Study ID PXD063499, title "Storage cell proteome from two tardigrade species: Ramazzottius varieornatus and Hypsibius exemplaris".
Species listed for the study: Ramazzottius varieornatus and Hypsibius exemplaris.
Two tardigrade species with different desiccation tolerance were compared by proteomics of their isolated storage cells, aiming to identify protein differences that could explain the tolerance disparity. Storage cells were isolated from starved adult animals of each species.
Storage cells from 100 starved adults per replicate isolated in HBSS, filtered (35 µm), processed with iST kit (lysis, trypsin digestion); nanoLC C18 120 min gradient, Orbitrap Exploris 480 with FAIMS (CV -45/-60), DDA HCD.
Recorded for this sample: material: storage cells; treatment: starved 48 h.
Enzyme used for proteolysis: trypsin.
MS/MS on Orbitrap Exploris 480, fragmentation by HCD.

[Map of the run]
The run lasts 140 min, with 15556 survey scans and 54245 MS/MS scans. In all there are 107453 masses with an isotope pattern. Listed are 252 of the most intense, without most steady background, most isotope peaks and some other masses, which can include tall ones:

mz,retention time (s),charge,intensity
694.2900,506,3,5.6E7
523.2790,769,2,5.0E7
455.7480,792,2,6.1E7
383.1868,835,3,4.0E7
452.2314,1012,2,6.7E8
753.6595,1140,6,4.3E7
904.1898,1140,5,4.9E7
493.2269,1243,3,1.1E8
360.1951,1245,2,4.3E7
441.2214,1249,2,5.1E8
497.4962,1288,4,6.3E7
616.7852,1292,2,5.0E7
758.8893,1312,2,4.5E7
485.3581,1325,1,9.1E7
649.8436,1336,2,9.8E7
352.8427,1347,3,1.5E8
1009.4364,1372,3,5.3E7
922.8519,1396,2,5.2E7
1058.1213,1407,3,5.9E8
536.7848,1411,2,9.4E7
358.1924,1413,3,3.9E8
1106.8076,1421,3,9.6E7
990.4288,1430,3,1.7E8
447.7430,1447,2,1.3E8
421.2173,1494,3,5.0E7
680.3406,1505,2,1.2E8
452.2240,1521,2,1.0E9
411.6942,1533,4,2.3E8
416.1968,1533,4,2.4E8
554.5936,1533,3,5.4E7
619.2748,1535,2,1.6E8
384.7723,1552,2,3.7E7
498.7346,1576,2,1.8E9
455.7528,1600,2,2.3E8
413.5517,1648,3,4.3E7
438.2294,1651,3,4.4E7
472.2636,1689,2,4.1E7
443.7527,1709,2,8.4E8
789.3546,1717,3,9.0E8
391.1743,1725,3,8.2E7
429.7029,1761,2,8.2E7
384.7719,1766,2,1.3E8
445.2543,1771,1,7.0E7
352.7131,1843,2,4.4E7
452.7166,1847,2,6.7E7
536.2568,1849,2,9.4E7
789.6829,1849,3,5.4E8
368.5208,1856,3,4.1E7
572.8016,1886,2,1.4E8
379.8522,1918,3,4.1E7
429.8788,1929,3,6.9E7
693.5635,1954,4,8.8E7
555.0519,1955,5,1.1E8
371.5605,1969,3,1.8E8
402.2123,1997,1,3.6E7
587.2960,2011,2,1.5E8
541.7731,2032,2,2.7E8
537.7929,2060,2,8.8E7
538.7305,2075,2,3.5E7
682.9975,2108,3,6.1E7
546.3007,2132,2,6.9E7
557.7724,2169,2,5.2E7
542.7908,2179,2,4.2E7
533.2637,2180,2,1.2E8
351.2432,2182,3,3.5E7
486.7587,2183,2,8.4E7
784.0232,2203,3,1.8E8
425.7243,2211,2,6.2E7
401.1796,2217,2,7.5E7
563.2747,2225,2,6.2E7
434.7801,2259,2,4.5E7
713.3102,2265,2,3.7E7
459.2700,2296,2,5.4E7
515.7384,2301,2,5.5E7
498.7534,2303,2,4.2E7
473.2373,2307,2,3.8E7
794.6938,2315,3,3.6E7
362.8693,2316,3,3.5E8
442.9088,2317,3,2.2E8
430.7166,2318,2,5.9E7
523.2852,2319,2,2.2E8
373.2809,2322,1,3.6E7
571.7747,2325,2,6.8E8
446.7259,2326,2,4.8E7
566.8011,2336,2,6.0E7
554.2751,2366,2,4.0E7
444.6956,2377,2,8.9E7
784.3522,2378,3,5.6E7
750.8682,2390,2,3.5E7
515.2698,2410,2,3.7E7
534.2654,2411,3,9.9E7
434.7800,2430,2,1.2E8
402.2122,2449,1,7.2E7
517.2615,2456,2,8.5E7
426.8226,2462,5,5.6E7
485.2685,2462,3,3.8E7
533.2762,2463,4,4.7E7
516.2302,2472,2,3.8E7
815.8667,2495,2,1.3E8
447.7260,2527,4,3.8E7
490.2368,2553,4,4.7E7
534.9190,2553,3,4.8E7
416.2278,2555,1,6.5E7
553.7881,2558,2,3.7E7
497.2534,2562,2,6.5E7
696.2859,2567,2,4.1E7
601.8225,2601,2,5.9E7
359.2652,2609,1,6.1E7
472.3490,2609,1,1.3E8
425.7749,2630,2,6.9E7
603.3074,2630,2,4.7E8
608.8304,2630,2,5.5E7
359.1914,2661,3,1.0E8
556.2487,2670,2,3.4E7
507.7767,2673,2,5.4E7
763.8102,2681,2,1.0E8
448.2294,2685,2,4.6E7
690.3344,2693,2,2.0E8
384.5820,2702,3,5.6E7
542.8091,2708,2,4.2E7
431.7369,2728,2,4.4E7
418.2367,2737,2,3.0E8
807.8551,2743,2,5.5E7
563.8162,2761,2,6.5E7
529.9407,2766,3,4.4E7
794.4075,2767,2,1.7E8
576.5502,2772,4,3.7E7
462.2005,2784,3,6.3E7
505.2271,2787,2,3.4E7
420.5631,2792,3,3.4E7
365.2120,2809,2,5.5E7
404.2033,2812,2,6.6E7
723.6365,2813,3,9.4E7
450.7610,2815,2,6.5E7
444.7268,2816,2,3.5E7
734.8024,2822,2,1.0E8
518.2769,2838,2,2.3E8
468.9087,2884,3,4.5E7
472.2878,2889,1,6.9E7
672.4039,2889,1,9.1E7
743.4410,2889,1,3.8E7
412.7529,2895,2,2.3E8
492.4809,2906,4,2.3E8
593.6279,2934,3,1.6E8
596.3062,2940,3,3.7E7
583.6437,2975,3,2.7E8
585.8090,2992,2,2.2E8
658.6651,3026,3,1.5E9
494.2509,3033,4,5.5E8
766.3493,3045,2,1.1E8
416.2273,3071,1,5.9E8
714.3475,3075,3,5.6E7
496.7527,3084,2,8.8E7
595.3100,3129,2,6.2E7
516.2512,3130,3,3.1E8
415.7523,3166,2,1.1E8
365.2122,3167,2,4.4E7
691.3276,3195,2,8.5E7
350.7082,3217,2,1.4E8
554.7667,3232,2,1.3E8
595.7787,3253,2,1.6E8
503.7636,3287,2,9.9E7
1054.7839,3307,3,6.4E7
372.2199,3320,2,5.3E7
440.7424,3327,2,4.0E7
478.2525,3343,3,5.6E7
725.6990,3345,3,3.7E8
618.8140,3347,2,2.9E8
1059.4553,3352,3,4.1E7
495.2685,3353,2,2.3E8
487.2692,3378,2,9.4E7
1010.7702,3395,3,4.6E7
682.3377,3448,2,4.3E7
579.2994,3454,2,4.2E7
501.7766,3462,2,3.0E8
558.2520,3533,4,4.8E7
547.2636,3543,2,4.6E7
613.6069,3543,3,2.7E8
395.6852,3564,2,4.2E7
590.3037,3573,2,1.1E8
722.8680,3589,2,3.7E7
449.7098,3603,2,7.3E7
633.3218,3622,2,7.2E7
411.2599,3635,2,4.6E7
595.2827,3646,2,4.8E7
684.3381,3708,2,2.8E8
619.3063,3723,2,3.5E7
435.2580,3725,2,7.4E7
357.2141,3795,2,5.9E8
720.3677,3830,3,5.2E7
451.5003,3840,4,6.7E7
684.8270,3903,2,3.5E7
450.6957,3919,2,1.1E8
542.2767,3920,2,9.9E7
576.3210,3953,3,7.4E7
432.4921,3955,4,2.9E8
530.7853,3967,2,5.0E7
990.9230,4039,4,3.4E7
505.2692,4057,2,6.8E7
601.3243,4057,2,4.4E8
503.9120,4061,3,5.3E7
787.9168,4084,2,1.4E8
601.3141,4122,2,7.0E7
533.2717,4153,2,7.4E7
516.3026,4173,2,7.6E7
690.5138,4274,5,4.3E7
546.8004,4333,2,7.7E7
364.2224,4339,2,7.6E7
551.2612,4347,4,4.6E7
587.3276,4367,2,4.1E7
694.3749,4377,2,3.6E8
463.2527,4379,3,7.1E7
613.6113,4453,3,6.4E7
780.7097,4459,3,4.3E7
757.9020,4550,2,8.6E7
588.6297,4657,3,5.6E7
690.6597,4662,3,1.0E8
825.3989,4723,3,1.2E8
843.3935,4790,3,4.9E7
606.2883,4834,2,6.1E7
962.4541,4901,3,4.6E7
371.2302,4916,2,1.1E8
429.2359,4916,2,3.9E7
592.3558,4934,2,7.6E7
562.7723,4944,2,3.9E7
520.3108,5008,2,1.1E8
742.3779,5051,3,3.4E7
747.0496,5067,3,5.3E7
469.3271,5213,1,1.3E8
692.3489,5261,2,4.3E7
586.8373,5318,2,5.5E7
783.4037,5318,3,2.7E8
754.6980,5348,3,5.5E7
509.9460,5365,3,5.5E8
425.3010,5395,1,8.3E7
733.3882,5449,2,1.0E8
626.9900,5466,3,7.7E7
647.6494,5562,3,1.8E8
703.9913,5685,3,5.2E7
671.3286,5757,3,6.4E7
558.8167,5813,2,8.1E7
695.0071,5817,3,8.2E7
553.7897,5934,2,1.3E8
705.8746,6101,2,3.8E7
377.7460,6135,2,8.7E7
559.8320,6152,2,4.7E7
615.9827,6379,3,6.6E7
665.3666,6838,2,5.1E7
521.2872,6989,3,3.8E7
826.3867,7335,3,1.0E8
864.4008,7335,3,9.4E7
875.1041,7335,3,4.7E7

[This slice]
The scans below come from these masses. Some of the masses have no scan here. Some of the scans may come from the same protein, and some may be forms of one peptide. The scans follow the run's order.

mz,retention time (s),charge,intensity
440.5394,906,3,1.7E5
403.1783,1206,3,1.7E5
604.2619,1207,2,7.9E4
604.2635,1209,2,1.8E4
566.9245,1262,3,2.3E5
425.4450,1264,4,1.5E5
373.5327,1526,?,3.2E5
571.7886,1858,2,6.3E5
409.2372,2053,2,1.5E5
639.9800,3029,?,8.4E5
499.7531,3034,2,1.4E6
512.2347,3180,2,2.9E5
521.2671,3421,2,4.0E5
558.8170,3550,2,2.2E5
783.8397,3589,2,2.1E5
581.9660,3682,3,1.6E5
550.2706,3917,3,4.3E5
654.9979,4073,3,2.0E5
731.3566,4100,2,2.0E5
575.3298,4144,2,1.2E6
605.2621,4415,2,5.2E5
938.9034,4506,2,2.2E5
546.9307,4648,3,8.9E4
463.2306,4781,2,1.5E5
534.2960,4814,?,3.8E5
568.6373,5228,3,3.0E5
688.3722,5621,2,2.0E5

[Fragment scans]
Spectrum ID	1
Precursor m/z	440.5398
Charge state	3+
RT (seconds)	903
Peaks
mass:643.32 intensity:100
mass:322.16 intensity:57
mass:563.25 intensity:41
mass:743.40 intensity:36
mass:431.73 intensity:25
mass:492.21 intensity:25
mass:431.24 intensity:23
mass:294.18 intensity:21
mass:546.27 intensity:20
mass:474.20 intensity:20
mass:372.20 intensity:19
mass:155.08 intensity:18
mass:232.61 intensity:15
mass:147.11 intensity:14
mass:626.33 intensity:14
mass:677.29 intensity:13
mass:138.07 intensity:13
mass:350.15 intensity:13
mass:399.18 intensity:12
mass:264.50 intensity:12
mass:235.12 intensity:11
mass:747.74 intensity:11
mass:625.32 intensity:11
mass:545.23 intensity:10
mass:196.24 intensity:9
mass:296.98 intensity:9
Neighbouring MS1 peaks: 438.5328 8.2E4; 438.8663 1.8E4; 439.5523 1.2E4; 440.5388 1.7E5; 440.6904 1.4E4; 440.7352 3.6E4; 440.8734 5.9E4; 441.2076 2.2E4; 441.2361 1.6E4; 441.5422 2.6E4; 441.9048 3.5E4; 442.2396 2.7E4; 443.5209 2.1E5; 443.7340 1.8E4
Ions assigned: 147.11: y1 +K | 294.18: y2 +F | 431.24: y3 +H | 546.27: y4 +D | 643.32: y5 +P | 322.16: y5²⁺ | 492.21: b4 | 563.25: b5 +A | 677.29: b6 +N | 625.32: y5-H2O | 474.20: b4-H2O | 350.15: int. PDH
Rank 1: KM[Oxidation]ESANPDHFK
Assignment confidence: 99%

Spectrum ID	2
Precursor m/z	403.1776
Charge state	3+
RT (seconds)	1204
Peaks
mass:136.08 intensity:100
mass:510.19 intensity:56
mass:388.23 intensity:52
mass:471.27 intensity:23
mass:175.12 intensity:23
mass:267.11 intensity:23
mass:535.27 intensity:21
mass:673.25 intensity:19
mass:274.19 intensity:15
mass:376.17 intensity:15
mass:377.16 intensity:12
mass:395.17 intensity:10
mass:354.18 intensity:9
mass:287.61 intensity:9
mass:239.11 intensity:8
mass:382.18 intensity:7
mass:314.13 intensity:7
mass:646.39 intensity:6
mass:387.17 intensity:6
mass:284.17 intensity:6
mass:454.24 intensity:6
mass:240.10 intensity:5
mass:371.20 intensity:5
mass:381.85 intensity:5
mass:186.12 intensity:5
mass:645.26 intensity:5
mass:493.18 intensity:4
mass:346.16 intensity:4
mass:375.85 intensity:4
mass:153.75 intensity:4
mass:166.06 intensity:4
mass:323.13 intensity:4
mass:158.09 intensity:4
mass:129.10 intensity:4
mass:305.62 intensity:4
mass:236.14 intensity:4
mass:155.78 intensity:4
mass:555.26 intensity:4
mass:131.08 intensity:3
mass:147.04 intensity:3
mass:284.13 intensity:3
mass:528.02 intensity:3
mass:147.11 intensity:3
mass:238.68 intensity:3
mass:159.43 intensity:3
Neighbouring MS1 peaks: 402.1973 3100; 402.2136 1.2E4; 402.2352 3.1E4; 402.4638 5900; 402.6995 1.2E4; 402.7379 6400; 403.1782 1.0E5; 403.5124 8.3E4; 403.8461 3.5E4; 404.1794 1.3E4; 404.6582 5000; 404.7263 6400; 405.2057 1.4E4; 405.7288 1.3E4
Ions assigned: 175.12: y1 +R | 274.19: y2 +V | 388.23: y3 +N | 535.27: y4 +M[Oxidation] | 267.11: b2 +HE | 395.17: b3 +Q | 510.19: b4 +D | 673.25: b5 +Y | 158.09: y1-NH3 | 371.20: y3-NH3 | 471.27: y4-CH4SO | 377.16: b3-H2O | 239.11: a2 | 645.26: a5 | 136.08: imm Y
Rank 1: HEQDYM[Oxidation]NVR
Assignment confidence: 99%

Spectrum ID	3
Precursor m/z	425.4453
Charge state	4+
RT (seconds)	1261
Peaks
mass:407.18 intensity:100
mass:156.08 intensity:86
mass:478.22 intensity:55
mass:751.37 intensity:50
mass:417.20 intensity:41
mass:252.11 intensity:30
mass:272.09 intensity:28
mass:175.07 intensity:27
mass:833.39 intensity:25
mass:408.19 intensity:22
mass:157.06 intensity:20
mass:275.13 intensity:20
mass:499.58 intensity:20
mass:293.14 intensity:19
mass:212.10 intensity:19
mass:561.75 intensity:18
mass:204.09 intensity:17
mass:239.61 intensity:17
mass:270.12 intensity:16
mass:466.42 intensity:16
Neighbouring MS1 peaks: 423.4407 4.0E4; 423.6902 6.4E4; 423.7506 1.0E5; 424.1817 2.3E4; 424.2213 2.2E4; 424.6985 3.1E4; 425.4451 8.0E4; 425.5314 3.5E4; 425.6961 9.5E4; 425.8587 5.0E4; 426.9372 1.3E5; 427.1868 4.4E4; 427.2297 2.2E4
Ions assigned: 156.08: y1 +H | 293.14: y2 +H | 407.18: y4 +GG | 204.09: y4²⁺ | 478.22: y5 +A | 239.61: y5²⁺ | 175.07: b2 +SS | 561.75: b11²⁺ | 275.13: y2-H2O | 157.06: b2-H2O | 272.09: b3-H2O | 212.10: int. PN | 252.11: int. GGH
Rank 1: SSDPNSVHSPNVAGGHH
Assignment confidence: 90%

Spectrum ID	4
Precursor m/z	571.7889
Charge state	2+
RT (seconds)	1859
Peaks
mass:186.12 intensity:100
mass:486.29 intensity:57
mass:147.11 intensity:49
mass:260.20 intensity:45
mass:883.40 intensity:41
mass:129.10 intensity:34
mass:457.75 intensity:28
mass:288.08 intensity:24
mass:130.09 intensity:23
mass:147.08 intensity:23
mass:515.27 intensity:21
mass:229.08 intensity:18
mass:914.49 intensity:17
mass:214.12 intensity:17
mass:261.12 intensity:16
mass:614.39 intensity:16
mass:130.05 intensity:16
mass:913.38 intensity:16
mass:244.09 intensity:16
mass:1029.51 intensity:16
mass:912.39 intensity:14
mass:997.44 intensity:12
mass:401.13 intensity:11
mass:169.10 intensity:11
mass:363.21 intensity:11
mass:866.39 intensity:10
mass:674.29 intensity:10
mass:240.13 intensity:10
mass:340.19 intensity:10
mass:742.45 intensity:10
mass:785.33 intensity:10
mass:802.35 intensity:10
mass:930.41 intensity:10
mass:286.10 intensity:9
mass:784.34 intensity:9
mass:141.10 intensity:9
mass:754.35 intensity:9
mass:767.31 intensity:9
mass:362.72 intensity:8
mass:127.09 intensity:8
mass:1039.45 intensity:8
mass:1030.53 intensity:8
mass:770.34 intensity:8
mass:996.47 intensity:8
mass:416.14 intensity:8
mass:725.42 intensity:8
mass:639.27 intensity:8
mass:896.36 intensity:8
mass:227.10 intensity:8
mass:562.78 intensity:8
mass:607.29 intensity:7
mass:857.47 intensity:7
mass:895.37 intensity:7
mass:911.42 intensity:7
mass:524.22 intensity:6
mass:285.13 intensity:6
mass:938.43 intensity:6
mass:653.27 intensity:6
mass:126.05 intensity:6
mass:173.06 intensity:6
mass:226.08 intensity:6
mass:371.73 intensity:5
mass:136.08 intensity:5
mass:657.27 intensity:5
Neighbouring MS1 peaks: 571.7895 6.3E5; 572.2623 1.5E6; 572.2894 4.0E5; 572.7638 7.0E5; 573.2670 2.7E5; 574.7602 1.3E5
Ions assigned: 147.11: y1 +K | 260.20: y2 +I | 486.29: y4 +PE | 614.39: y5 +K | 742.45: y6 +Q | 371.73: y6²⁺ | 857.47: y7 +D | 914.49: y8 +G | 457.75: y8²⁺ | 1029.51: y9 +D | 515.27: y9²⁺ | 229.08: b2 +[Acetyl]-AD | 286.10: b3 +G | 401.13: b4 +D | 996.47: b9 | 129.10: y1-H2O | 130.09: y1-NH3 | 725.42: y6-NH3 | 362.72: y6-H2O²⁺ | 363.21: y6-NH3²⁺ | 639.27: b6-H2O | 562.78: p-H2O²⁺ | 173.06: int. DG | 227.10: int. PE | 244.09: int. DQ | 288.08: int. DGD | 340.19: int. PEI | 416.14: int. DGDQ
Rank 1: [Acetyl]-ADGDQKPEIK
Assignment confidence: 99%

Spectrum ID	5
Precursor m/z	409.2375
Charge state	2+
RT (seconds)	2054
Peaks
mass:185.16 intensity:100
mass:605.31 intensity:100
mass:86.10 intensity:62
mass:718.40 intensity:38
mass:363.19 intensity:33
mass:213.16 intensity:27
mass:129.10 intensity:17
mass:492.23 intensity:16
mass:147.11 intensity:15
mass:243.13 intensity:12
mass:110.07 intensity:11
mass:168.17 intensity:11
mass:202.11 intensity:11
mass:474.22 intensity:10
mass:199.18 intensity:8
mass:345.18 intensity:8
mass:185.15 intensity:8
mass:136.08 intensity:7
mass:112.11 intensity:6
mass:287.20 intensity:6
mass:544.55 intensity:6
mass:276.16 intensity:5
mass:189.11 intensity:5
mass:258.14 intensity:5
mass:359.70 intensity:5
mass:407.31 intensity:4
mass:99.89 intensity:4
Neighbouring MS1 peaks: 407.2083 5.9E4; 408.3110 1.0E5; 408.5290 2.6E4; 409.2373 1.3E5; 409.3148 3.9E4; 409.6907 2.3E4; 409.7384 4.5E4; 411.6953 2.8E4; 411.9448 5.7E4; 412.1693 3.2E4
Ions assigned: 147.11: y1 +K | 276.16: y2 +E | 363.19: y3 +S | 492.23: y4 +E | 605.31: y5 +L | 718.40: y6 +L | 359.70: y6²⁺ | 213.16: b2 +VL | 129.10: y1-H2O | 258.14: y2-H2O | 345.18: y3-H2O | 474.22: y4-H2O | 185.16: a2 | 243.13: int. LE | 86.10: imm L/I
Rank 1: VLLESEK
Assignment confidence: 99%

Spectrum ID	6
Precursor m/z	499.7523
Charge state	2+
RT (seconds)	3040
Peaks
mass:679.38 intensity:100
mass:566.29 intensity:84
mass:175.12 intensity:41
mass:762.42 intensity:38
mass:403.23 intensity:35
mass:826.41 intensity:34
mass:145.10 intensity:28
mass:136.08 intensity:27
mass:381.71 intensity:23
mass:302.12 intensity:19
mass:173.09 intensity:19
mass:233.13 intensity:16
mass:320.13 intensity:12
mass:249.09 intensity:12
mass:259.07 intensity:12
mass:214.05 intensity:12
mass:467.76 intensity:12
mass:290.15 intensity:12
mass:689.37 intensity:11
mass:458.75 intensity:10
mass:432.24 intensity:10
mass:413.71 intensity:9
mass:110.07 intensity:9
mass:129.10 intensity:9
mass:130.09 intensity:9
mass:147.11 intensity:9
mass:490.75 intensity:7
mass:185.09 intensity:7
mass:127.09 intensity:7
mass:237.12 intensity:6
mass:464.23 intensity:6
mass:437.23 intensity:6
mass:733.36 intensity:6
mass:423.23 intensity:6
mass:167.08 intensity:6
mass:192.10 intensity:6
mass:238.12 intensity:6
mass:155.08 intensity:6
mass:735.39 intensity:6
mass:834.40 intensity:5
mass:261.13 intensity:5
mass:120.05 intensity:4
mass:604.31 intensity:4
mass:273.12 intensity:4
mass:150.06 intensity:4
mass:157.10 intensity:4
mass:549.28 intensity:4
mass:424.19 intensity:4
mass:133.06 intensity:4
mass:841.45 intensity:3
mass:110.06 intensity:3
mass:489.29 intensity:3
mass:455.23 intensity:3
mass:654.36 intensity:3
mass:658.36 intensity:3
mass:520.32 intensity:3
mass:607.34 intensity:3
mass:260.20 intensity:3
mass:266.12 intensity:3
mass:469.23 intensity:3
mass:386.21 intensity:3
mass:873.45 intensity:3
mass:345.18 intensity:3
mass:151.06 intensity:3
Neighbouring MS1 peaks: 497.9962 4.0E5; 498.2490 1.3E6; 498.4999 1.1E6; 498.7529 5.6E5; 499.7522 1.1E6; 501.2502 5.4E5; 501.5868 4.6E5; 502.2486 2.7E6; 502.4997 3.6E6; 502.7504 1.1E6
Ions assigned: 175.12: y1 +R | 290.15: y2 +D | 403.23: y3 +L | 566.29: y4 +Y | 679.38: y5 +L | 826.41: y6 +M[Oxidation] | 413.71: y6²⁺ | 464.23: y7²⁺ +T | 173.09: b2 +AT | 320.13: b3 +M[Oxidation] | 273.12: y2-NH3 | 386.21: y3-NH3 | 762.42: y6-CH4SO | 381.71: y6-CH4SO²⁺ | 432.24: y7-CH4SO²⁺ | 455.23: y7-H2O²⁺ | 155.08: b2-H2O | 302.12: b3-H2O | 145.10: a2 | 467.76: p-CH4SO²⁺ | 490.75: p-H2O²⁺ | 233.13: int. M[Oxidation]L-CO | 249.09: int. TM[Oxidation] | 261.13: int. M[Oxidation]L | 424.19: int. M[Oxidation]LY | 136.08: imm Y
Rank 1: ATM[Oxidation]LYLDR
Assignment confidence: 99%

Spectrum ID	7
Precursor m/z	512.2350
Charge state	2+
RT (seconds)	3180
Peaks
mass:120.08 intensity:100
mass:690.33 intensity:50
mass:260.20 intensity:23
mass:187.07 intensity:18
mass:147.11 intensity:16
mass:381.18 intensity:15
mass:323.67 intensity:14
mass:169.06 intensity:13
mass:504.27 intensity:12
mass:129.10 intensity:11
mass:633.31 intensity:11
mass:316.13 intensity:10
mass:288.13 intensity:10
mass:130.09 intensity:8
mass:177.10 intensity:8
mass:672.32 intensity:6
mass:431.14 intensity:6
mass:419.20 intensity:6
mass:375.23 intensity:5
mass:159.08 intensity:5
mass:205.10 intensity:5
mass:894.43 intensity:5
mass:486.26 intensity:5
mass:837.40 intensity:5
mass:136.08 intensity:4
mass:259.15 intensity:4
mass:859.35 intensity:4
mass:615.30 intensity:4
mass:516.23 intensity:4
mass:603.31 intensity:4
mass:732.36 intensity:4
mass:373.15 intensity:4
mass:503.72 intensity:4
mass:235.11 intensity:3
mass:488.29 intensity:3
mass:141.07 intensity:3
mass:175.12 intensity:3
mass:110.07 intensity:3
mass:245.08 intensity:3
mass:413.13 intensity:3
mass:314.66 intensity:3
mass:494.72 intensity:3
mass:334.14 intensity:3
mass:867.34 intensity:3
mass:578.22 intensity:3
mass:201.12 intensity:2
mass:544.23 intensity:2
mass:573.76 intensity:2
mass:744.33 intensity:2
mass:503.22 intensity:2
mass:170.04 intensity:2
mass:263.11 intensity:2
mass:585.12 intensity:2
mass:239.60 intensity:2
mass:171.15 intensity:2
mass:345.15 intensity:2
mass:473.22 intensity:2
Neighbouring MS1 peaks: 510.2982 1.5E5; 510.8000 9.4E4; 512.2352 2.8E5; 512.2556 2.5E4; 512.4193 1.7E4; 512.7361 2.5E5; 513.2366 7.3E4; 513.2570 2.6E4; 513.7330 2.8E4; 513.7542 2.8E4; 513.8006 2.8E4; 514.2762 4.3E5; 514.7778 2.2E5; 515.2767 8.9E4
Ions assigned: 147.11: y1 +K | 260.20: y2 +L | 375.23: y3 +D | 504.27: y4 +E | 633.31: y5 +E | 690.33: y6 +G | 837.40: y7 +F | 419.20: y7²⁺ | 894.43: y8 +G | 187.07: b2 +EG | 334.14: b3 +F | 129.10: y1-H2O | 130.09: y1-NH3 | 486.26: y4-H2O | 615.30: y5-H2O | 672.32: y6-H2O | 169.06: b2-H2O | 316.13: b3-H2O | 373.15: b4-H2O | 859.35: b8-H2O | 159.08: a2 | 503.72: p-NH3²⁺ | 177.10: int. GF-CO | 205.10: int. GF | 245.08: int. ED | 431.14: int. GEED | 120.08: imm F
Rank 1: EGFGEEDLK
Assignment confidence: 99%

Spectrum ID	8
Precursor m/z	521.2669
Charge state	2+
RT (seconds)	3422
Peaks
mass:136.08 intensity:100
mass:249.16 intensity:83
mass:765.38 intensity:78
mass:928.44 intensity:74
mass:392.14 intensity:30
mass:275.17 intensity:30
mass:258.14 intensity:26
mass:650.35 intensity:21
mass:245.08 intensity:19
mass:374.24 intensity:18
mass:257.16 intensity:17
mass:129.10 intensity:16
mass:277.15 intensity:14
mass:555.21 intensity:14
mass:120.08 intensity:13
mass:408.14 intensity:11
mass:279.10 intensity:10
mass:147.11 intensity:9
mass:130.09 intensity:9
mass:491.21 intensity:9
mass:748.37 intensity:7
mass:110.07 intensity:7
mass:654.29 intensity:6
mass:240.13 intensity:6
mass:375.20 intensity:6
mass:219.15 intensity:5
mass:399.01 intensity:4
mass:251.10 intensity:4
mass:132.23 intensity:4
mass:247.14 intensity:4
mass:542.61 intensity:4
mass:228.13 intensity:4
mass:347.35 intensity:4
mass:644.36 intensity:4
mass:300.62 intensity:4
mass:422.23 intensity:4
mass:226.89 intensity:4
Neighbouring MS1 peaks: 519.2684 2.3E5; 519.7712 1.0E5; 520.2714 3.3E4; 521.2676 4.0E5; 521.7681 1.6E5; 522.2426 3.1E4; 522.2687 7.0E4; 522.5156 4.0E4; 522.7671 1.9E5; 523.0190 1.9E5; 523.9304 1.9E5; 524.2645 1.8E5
Ions assigned: 147.11: y1 +K | 275.17: y2 +Q | 374.24: y3 +V | 650.35: y5 +EF | 765.38: y6 +D | 928.44: y7 +Y | 277.15: b2 +IY | 129.10: y1-H2O | 130.09: y1-NH3 | 257.16: y2-H2O | 258.14: y2-NH3 | 249.16: a2 | 219.15: int. FV-CO | 228.13: int. VQ | 245.08: int. DE | 247.14: int. FV | 251.10: int. YD-CO | 279.10: int. YD | 408.14: int. YDE | 491.21: int. DEFV | 555.21: int. YDEF | 120.08: imm F | 136.08: imm Y
Rank 1: IYDEFVQK
Assignment confidence: 95%

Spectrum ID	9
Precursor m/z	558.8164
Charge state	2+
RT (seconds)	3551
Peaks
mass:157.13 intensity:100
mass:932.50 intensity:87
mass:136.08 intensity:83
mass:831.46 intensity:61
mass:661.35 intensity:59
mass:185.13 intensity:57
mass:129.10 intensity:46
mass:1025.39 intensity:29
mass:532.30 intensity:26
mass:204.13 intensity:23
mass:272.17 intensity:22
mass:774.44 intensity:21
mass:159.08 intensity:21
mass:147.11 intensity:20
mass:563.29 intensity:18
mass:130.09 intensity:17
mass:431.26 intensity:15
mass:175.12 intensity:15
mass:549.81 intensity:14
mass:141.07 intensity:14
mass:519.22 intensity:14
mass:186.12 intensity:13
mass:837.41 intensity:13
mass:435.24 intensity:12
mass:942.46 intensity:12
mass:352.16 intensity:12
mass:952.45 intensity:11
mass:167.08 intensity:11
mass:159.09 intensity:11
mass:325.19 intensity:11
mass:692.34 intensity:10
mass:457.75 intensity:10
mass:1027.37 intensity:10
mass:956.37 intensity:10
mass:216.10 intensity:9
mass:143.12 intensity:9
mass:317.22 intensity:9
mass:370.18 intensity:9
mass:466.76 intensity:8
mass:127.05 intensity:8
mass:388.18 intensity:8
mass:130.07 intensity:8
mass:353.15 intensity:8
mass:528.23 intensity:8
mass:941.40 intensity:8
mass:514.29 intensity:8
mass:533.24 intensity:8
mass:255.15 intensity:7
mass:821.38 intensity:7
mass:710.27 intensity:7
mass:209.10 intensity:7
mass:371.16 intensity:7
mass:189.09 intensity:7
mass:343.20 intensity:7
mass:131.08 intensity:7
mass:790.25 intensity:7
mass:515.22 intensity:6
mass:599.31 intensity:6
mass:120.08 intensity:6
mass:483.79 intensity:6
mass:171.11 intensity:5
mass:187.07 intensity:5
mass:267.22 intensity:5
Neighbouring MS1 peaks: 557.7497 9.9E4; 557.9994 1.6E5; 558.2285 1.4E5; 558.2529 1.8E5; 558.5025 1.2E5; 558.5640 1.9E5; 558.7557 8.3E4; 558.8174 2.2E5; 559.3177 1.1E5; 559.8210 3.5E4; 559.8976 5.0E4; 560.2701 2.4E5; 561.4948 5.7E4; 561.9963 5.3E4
Ions assigned: 147.11: y1 +K | 204.13: y2 +G | 317.22: y3 +L | 431.26: y4 +N | 532.30: y5 +T | 661.35: y6 +E | 774.44: y7 +I | 831.46: y8 +G | 932.50: y9 +T | 466.76: y9²⁺ | 185.13: b2 +AL | 343.20: b4 +TG | 129.10: y1-H2O | 130.09: y1-NH3 | 186.12: y2-H2O | 514.29: y5-H2O | 457.75: y9-H2O²⁺ | 325.19: b4-H2O | 157.13: a2 | 549.81: p-H2O²⁺ | 131.08: int. TG-CO | 141.07: int. TG-H2O | 143.12: int. GI-CO | 159.08: int. TG | 171.11: int. GI | 216.10: int. TN
Rank 1: ALTGIETNLGK
Assignment confidence: 99%

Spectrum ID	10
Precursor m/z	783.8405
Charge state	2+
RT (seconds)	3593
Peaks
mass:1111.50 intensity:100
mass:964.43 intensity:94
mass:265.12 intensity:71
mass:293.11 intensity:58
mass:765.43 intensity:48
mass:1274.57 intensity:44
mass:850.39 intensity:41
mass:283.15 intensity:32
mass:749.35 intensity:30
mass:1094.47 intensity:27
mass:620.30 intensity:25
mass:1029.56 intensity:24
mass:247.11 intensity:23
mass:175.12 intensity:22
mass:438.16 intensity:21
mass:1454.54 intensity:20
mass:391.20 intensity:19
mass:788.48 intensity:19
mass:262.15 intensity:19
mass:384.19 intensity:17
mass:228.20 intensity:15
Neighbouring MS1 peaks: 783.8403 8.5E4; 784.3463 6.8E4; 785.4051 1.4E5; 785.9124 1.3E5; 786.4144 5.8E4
Ions assigned: 175.12: y1 +R | 262.15: y2 +S | 391.20: y3 +E | 620.30: y5 +TQ | 749.35: y6 +E | 850.39: y7 +T | 964.43: y8 +N | 1111.50: y9 +F | 1274.57: y10 +Y | 293.11: b2 +EY | 1094.47: y9-NH3 | 438.16: b3-H2O | 265.12: a2
Rank 1: EYYFNTETQESR
Assignment confidence: 99%

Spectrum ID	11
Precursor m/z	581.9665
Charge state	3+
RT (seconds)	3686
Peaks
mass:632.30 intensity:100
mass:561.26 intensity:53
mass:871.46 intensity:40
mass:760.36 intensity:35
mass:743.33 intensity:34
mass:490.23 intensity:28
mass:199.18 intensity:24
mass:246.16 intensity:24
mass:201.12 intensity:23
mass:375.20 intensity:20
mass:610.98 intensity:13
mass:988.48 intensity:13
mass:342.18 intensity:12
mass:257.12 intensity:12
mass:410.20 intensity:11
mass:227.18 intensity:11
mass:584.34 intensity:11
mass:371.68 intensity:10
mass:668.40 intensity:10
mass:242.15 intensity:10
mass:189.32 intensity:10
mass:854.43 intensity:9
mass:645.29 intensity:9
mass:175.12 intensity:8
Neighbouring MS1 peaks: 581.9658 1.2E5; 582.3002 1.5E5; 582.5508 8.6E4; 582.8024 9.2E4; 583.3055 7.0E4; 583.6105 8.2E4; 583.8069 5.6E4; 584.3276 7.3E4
Ions assigned: 175.12: y1 +R | 246.16: y2 +A | 375.20: y3 +E | 490.23: y4 +D | 561.26: y5 +A | 632.30: y6 +A | 760.36: y7 +Q | 988.48: y9 +DL | 227.18: b2 +LI | 584.34: b5 +QQT | 871.46: b8 +TAD | 743.33: y7-NH3 | 371.68: y7-H2O²⁺ | 854.43: b8-NH3 | 199.18: a2 | 257.12: int. QQ
Rank 1: LIQQTTADLQAADEAR
Assignment confidence: 99%

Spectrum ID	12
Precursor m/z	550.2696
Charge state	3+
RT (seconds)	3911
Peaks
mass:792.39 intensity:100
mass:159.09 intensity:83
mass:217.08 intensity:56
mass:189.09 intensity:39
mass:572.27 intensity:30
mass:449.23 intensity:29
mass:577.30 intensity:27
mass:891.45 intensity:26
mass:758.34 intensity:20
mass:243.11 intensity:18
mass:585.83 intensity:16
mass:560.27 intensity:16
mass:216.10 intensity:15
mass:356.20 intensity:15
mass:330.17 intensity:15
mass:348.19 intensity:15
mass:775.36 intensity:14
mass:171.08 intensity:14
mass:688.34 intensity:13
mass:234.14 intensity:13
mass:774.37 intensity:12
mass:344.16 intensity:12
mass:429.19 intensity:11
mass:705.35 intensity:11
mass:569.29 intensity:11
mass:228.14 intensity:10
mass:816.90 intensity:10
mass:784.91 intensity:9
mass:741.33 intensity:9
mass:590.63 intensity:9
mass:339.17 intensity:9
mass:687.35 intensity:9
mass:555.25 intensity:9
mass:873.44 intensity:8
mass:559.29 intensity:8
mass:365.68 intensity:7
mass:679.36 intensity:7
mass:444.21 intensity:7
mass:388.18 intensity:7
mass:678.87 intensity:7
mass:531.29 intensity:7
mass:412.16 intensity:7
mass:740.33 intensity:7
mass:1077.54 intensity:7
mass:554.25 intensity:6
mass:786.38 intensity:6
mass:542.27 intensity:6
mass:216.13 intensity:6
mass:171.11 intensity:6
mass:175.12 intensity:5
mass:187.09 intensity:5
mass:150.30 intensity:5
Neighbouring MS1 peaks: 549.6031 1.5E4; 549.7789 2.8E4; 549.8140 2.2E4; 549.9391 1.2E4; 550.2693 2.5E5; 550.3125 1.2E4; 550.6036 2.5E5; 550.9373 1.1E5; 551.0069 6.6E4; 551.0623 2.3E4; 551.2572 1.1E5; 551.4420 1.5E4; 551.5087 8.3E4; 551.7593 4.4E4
Ions assigned: 234.14: y2 +SK | 348.19: y3 +N | 449.23: y4 +T | 577.30: y5 +Q | 705.35: y6 +Q | 792.39: y7 +S | 891.45: y8 +V | 1077.54: y9 +W | 217.08: b2 +SE | 330.17: b3 +I | 444.21: b4 +N | 572.27: b5 +Q | 758.34: b6 +W | 216.13: y2-H2O | 559.29: y5-H2O | 560.27: y5-NH3 | 774.37: y7-H2O | 775.36: y7-NH3 | 388.18: y7-NH3²⁺ | 873.44: y8-H2O | 555.25: b5-NH3 | 740.33: b6-H2O | 741.33: b6-NH3 | 189.09: a2 | 216.10: int. SQ | 228.14: int. IN | 243.11: int. NQ | 344.16: int. SQQ | 356.20: int. INQ | 429.19: int. NQW | 159.09: imm W
Rank 1: SEINQWVSQQTNSK
Assignment confidence: 99%

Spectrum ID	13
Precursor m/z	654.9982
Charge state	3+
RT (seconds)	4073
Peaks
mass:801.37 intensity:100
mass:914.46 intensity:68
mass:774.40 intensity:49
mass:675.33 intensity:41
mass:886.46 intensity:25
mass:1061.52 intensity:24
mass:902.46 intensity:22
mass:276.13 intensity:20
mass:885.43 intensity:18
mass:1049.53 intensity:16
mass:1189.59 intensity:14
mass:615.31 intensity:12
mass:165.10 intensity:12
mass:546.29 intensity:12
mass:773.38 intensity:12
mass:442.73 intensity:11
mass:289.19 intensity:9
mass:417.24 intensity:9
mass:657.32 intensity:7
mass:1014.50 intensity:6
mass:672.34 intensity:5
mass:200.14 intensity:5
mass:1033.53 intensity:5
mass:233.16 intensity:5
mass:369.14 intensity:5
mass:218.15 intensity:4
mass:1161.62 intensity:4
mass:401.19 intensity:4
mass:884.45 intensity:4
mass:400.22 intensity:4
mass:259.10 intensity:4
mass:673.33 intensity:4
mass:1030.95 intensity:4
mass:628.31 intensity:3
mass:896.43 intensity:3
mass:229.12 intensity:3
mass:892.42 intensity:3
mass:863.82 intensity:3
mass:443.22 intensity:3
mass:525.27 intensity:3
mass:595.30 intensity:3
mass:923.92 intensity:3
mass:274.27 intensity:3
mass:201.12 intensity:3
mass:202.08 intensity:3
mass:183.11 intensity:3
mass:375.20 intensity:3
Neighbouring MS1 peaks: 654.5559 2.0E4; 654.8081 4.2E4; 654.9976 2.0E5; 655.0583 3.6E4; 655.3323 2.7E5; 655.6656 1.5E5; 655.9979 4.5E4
Ions assigned: 218.15: y2 +AK | 289.19: y3 +A | 417.24: y4 +Q | 546.29: y5 +E | 675.33: y6 +E | 774.40: y7 +V | 902.46: y8 +Q | 1049.53: y9 +F | 525.27: y9²⁺ | 615.31: b5 | 672.34: b6 +G | 801.37: b7 +E | 401.19: b7²⁺ | 914.46: b8 +I | 1061.52: b9 +F | 1189.59: b10 +Q | 595.30: b10²⁺ | 200.14: y2-H2O | 201.12: y2-NH3 | 400.22: y4-NH3 | 657.32: y6-H2O | 884.45: y8-H2O | 885.43: y8-NH3 | 442.73: y8-H2O²⁺ | 443.22: y8-NH3²⁺ | 773.38: a7 | 886.46: a8 | 1033.53: a9 | 229.12: int. VE | 276.13: int. FQ
Rank 1: IRTEDGEIFQVEEQAAK
Assignment confidence: 99%

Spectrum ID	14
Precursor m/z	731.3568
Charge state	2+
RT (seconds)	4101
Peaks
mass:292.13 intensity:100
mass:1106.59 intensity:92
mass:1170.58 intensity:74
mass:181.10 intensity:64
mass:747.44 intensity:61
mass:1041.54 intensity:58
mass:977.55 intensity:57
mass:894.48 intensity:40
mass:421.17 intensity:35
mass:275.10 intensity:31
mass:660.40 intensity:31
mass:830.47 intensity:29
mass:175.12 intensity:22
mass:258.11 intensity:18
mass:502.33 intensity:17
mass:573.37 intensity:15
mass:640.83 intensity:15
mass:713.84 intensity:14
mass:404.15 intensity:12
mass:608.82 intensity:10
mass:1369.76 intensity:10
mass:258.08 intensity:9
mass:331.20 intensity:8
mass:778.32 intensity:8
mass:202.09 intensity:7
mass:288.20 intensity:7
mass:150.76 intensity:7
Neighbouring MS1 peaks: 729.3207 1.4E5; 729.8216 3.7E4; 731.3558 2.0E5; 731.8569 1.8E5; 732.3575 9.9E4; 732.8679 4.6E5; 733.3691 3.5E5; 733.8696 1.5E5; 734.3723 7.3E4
Ions assigned: 175.12: y1 +R | 288.20: y2 +I | 502.33: y4 +TL | 573.37: y5 +A | 660.40: y6 +S | 747.44: y7 +S | 894.48: y8 +M[Oxidation] | 1041.54: y9 +F | 1170.58: y10 +E | 292.13: b2 +YQ | 421.17: b3 +E | 830.47: y8-CH4SO | 977.55: y9-CH4SO | 1106.59: y10-CH4SO | 275.10: b2-NH3 | 404.15: b3-NH3 | 258.11: int. QE
Rank 1: YQEFM[Oxidation]SSATLIR
Assignment confidence: 99%

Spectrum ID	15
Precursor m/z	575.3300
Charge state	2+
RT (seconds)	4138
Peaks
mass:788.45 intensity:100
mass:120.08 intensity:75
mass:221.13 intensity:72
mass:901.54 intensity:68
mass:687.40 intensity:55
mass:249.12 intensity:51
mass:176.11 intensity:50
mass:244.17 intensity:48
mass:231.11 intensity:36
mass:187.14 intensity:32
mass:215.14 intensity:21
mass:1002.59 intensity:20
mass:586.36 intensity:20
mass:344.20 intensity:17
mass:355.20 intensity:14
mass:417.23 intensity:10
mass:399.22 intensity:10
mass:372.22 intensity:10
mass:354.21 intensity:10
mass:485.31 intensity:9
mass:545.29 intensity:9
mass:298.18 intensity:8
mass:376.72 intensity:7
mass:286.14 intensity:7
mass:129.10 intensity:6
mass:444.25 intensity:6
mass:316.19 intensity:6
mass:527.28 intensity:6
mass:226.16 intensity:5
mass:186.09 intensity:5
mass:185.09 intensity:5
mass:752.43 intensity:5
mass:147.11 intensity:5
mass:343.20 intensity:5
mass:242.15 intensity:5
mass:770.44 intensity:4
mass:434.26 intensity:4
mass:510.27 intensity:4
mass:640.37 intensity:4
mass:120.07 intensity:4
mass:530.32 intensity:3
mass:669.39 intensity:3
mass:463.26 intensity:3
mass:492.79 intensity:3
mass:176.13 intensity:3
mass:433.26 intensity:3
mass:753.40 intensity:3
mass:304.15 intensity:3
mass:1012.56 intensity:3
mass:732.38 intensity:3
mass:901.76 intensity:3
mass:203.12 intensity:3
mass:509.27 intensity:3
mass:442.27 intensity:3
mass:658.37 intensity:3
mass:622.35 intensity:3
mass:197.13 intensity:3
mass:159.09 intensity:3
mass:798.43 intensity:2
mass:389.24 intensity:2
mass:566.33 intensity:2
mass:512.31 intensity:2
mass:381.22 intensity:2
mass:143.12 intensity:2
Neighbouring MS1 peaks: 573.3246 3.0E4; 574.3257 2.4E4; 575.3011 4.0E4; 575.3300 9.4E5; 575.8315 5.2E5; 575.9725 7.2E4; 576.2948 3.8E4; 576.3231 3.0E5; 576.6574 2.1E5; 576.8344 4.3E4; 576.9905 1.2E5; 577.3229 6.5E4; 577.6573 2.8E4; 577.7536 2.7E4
Ions assigned: 147.11: y1 +K | 244.17: y2 +P | 372.22: y3 +Q | 485.31: y4 +L | 586.36: y5 +T | 687.40: y6 +T | 788.45: y7 +T | 901.54: y8 +I | 1002.59: y9 +T | 249.12: b2 +FT | 463.26: b4 +IT | 129.10: y1-H2O | 226.16: y2-H2O | 354.21: y3-H2O | 355.20: y3-NH3 | 669.39: y6-H2O | 770.44: y7-H2O | 442.27: y8-H2O²⁺ | 492.79: y9-H2O²⁺ | 231.11: b2-H2O | 344.20: b3-H2O | 221.13: a2 | 566.33: p-H2O²⁺ | 187.14: int. TI-CO | 197.13: int. TI-H2O | 215.14: int. TI | 242.15: int. LQ | 286.14: int. TTT-H2O | 298.18: int. TIT-H2O | 304.15: int. TTT | 316.19: int. TIT | 343.20: int. TLQ | 417.23: int. TITT | 444.25: int. TTLQ | 120.08: imm F
Rank 1: FTITTTLQPK
Assignment confidence: 99%

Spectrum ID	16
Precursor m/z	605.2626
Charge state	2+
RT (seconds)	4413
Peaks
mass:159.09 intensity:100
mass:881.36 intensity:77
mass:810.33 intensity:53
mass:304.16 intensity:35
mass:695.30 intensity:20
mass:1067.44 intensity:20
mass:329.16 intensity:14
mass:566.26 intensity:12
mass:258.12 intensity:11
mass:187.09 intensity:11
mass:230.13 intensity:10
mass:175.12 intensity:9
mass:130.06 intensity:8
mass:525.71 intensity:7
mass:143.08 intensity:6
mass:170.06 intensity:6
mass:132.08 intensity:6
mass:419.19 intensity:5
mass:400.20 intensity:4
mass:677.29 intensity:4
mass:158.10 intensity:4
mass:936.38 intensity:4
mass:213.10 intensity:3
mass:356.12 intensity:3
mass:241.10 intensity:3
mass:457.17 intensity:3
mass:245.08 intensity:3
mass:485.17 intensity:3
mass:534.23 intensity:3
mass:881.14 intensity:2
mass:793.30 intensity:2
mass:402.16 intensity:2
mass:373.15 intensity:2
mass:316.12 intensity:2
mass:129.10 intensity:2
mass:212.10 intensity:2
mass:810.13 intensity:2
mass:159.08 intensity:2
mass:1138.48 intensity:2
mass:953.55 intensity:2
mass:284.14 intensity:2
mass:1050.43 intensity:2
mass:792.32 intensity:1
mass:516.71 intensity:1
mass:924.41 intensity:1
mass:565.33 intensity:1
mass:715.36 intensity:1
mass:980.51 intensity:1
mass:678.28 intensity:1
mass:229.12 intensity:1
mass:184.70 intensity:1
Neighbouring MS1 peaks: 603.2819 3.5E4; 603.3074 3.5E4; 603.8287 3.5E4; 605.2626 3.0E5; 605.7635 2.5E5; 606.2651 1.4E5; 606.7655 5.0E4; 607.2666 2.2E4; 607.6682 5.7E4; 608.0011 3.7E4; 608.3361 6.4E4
Ions assigned: 175.12: y1 +R | 304.16: y2 +E | 419.19: y3 +D | 566.26: y4 +F | 695.30: y5 +E | 810.33: y6 +D | 881.36: y7 +A | 1067.44: y8 +W | 534.23: y8²⁺ | 1138.48: y9 +A | 143.08: b2 +AA | 329.16: b3 +W | 400.20: b4 +A | 677.29: y5-H2O | 678.28: y5-NH3 | 792.32: y6-H2O | 793.30: y6-NH3 | 525.71: y8-NH3²⁺ | 230.13: int. AW-CO | 245.08: int. DE | 258.12: int. AW | 373.15: int. WAD | 159.09: imm W
Rank 1: AAWADEFDER
Assignment confidence: 99%

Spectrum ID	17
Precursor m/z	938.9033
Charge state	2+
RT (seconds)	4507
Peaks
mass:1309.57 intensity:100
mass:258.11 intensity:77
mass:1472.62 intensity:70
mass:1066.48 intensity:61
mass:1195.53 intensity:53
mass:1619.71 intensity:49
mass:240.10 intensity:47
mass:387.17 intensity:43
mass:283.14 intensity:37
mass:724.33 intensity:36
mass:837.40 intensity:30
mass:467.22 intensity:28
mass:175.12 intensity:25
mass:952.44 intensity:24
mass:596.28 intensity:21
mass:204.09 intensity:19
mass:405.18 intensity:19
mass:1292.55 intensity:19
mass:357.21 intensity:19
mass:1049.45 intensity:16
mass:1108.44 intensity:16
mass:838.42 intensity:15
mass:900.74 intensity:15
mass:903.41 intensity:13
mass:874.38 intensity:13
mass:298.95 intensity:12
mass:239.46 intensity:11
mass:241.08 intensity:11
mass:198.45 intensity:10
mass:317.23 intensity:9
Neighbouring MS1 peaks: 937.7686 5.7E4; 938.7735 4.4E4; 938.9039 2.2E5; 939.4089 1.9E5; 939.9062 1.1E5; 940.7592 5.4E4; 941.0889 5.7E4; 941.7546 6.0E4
Ions assigned: 175.12: y1 +R | 467.22: y3 +YE | 596.28: y4 +E | 724.33: y5 +Q | 837.40: y6 +I | 952.44: y7 +D | 1066.48: y8 +N | 1195.53: y9 +E | 1309.57: y10 +N | 1472.62: y11 +Y | 1619.71: y12 +F | 874.38: y13²⁺ +Q | 258.11: b2 +EQ | 405.18: b3 +F | 1049.45: y8-NH3 | 1292.55: y10-NH3 | 240.10: b2-H2O | 241.08: b2-NH3 | 387.17: b3-H2O
Rank 1: EQFYNENDIQEYER
Assignment confidence: 99%

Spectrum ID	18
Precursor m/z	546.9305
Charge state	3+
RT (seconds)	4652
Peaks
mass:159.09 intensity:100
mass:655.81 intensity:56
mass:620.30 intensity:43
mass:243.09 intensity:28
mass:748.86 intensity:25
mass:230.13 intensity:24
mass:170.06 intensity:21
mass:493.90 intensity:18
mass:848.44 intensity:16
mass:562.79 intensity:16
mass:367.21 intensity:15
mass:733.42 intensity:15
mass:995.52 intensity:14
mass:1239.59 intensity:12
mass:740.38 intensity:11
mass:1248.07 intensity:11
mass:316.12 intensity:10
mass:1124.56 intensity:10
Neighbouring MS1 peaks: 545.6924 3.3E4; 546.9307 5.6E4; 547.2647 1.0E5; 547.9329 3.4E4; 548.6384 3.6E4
Compared with scan 16, this peptide measures about 429.26 Da heavier. Shifted by that mass: that scan's y2 to 733.42 (y6 here), y3 to 848.44 (y7 here), y4 to 995.52 (y8 here), y5 to 1124.56 (y9 here), y6 to 1239.59 (y10 here).
Ions assigned: 733.42: y6 | 367.21: y6²⁺ | 848.44: y7 +D | 995.52: y8 +F | 1124.56: y9 +E | 562.79: y9²⁺ | 1239.59: y10 +D | 620.30: y10²⁺ | 655.81: y11²⁺ +A | 748.86: y12²⁺ +W | 316.12: int. ADE | 159.09: imm W
Rank 1: AAWADEFDERLTSK
Assignment confidence: 99%

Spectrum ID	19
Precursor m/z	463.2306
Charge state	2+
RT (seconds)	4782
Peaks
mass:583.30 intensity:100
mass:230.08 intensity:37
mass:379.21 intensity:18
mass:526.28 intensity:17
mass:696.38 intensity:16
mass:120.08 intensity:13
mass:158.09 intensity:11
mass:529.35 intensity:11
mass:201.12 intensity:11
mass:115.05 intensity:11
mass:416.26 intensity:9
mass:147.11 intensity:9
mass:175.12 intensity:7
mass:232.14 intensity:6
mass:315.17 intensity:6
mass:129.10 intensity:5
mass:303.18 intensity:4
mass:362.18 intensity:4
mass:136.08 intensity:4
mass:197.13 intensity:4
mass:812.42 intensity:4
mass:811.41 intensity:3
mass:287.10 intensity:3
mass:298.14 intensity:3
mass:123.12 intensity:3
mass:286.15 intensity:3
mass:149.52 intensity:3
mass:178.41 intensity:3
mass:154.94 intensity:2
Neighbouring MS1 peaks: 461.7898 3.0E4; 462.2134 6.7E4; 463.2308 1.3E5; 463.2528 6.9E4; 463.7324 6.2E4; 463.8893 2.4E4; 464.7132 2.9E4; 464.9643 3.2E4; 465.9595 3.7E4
Ions assigned: 175.12: y1 +R | 232.14: y2 +G | 379.21: y3 +F | 526.28: y4 +F | 583.30: y5 +G | 696.38: y6 +L | 811.41: y7 +D | 115.05: b2 +GG | 230.08: b3 +D | 158.09: y1-NH3 | 362.18: y3-NH3 | 120.08: imm F
Rank 1: GGDLGFFGR
Assignment confidence: 99%

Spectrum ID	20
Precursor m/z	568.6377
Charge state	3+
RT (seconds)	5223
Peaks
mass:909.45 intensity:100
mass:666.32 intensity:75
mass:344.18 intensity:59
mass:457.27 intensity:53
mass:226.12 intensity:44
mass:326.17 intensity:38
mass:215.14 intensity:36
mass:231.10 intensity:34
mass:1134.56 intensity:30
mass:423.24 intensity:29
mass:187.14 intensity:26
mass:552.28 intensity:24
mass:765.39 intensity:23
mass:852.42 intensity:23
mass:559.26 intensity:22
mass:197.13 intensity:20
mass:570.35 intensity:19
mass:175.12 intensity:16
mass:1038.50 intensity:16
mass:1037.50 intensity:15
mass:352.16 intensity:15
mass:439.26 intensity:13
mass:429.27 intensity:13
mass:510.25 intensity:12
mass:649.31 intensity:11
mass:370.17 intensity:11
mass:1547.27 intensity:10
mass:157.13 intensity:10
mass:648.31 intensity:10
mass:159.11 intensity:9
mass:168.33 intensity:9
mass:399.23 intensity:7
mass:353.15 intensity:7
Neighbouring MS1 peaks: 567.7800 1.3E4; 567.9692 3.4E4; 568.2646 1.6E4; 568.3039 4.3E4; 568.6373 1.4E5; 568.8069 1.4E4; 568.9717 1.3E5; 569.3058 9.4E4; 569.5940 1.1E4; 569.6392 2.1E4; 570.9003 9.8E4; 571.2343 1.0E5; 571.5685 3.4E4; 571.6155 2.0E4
Ions assigned: 175.12: y1 +R | 423.24: y3 +FT | 552.28: y4 +E | 666.32: y5 +N | 765.39: y6 +V | 852.42: y7 +S | 909.45: y8 +G | 1037.50: y9 +Q | 1134.56: y10 +P | 215.14: b2 +IT | 344.18: b3 +E | 457.27: b4 +L | 570.35: b5 +L | 510.25: y9-H2O²⁺ | 559.26: y10-NH3²⁺ | 197.13: b2-H2O | 326.17: b3-H2O | 439.26: b4-H2O | 187.14: a2 | 429.27: a4 | 226.12: int. PQ | 231.10: int. TE | 370.17: int. PQGS | 1038.50: y9 isotope
Rank 1: ITELLPQGSVNEFTR
Assignment confidence: 99%

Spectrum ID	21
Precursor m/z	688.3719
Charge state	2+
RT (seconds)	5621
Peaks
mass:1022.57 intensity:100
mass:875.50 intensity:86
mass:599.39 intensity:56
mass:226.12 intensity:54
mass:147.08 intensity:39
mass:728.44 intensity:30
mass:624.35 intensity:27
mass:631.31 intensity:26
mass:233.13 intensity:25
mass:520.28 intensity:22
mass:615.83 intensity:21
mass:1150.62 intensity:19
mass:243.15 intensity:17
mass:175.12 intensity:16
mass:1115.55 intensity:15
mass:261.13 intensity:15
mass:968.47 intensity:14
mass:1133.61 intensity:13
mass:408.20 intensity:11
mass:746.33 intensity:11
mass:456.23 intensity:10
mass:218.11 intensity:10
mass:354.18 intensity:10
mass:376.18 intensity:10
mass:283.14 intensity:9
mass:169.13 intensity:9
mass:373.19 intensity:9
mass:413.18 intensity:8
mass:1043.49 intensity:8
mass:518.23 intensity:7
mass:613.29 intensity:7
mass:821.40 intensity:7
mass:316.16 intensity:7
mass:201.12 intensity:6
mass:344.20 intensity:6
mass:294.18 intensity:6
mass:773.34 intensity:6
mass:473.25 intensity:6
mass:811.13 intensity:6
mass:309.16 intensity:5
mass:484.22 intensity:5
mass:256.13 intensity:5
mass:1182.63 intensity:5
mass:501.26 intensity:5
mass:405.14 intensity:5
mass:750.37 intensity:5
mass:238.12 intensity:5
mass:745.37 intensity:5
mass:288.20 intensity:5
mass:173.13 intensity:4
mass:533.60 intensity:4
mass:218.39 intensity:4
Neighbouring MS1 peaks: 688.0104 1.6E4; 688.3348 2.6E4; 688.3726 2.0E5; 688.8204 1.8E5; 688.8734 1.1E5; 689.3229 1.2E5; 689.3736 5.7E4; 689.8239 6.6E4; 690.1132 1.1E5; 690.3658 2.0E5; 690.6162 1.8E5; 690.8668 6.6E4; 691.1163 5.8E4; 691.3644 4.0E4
Ions assigned: 175.12: y1 +R | 288.20: y2 +I | 599.39: y5 +PTL | 728.44: y6 +E | 875.50: y7 +F | 1022.57: y8 +F | 1150.62: y9 +Q | 624.35: y10²⁺ +P | 226.12: b3 +AGP | 354.18: b4 +Q | 1133.61: y9-NH3 | 615.83: y10-NH3²⁺ | 484.22: b5-NH3 | 283.14: int. GPQ | 373.19: int. PQF
Rank 1: AGPQFFEPTLIR
Assignment confidence: 99%

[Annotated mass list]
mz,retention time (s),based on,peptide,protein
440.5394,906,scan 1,KM[Oxidation]ESANPDHFK,EF-hand domain-containing protein (A0A1D1V878)
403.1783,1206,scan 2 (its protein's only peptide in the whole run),HEQDYM[Oxidation]NVR,Transmembrane emp24 domain-containing protein (A0A1W0WES3) (rests on one peptide)
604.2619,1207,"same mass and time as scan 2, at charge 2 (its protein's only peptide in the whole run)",HEQDYM[Oxidation]NVR,Transmembrane emp24 domain-containing protein (A0A1W0WES3) (rests on one peptide)
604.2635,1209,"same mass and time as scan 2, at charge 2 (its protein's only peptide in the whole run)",HEQDYM[Oxidation]NVR,Transmembrane emp24 domain-containing protein (A0A1W0WES3) (rests on one peptide)
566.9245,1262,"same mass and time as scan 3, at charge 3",SSDPNSVHSPNVAGGHH,EF-hand domain-containing protein (A0A1D1V878)
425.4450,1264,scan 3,SSDPNSVHSPNVAGGHH,EF-hand domain-containing protein (A0A1D1V878)
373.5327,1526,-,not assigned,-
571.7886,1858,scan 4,[Acetyl]-ADGDQKPEIK,Skp1-related protein (A0A1D1W9Z5)
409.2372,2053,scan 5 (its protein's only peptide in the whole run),VLLESEK,Signal recognition particle 14 kDa protein (A0A1D1V9G1) (rests on one peptide)
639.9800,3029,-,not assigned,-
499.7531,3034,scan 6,ATM[Oxidation]LYLDR,Serpin domain-containing protein (A0A1D1VZT2)
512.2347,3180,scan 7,EGFGEEDLK,EF-hand domain-containing protein (A0A1D1V878)
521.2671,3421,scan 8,IYDEFVQK,Succinate-semialdehyde dehydrogenase (A0A1D1UWL1)
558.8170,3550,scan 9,ALTGIETNLGK,3-hydroxyacyl-CoA dehydrogenase (A0A1D1W5L3)
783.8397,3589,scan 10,EYYFNTETQESR,Peptidyl-prolyl cis-trans isomerase (A0A1D1URD4)
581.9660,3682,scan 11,LIQQTTADLQAADEAR,EF-hand domain-containing protein (A0A1D1V878)
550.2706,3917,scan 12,SEINQWVSQQTNSK,Serpin domain-containing protein (A0A1D1VZT2)
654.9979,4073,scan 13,IRTEDGEIFQVEEQAAK,Skp1-related protein (A0A1D1W9Z5)
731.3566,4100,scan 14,YQEFM[Oxidation]SSATLIR,Succinate-semialdehyde dehydrogenase (A0A1D1UWL1)
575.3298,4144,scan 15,FTITTTLQPK,Serpin domain-containing protein (A0A1D1VZT2)
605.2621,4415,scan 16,AAWADEFDER,Serpin domain-containing protein (A0A1D1VZT2)
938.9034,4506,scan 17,EQFYNENDIQEYER,EF-hand domain-containing protein (A0A1D1V878)
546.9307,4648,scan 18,AAWADEFDERLTSK,Serpin domain-containing protein (A0A1D1VZT2)
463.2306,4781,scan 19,GGDLGFFGR,Peptidyl-prolyl cis-trans isomerase (A0A1D1URD4)
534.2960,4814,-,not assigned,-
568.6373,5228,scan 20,ITELLPQGSVNEFTR,Serpin domain-containing protein (A0A1D1VZT2)
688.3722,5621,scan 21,AGPQFFEPTLIR,Succinate-semialdehyde dehydrogenase (A0A1D1UWL1)

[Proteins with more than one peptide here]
- Scans 1, 3, 7, 11 and 17: 5 peptides of EF-hand domain-containing protein (RvY_09073-1, A0A1D1V878). These scans cover residues 71-81, 138-146, 148-163, 329-342 and 460-476 of its 477 residues.
- Scans 4 and 13: 2 peptides of Skp1-related protein (RvY_17765-1, A0A1D1W9Z5). These scans cover residues 2-11 and 24-40 of its 189 residues.
- Scans 6, 12, 15, 16, 18 and 20: 6 peptides of Serpin domain-containing protein (RvY_14812-1, A0A1D1VZT2). These scans cover residues 187-215, 226-239, 260-267 and 339-348 of its 446 residues.
- Scans 8, 14 and 21: 3 peptides of Succinate-semialdehyde dehydrogenase (RvY_05739-1, A0A1D1UWL1). These scans cover residues 59-70, 362-369 and 425-436 of its 545 residues.
- Scans 10 and 19: 2 peptides of Peptidyl-prolyl cis-trans isomerase (RvY_04358-1, A0A1D1URD4). These scans cover residues 20-31 and 115-123 of its 159 residues.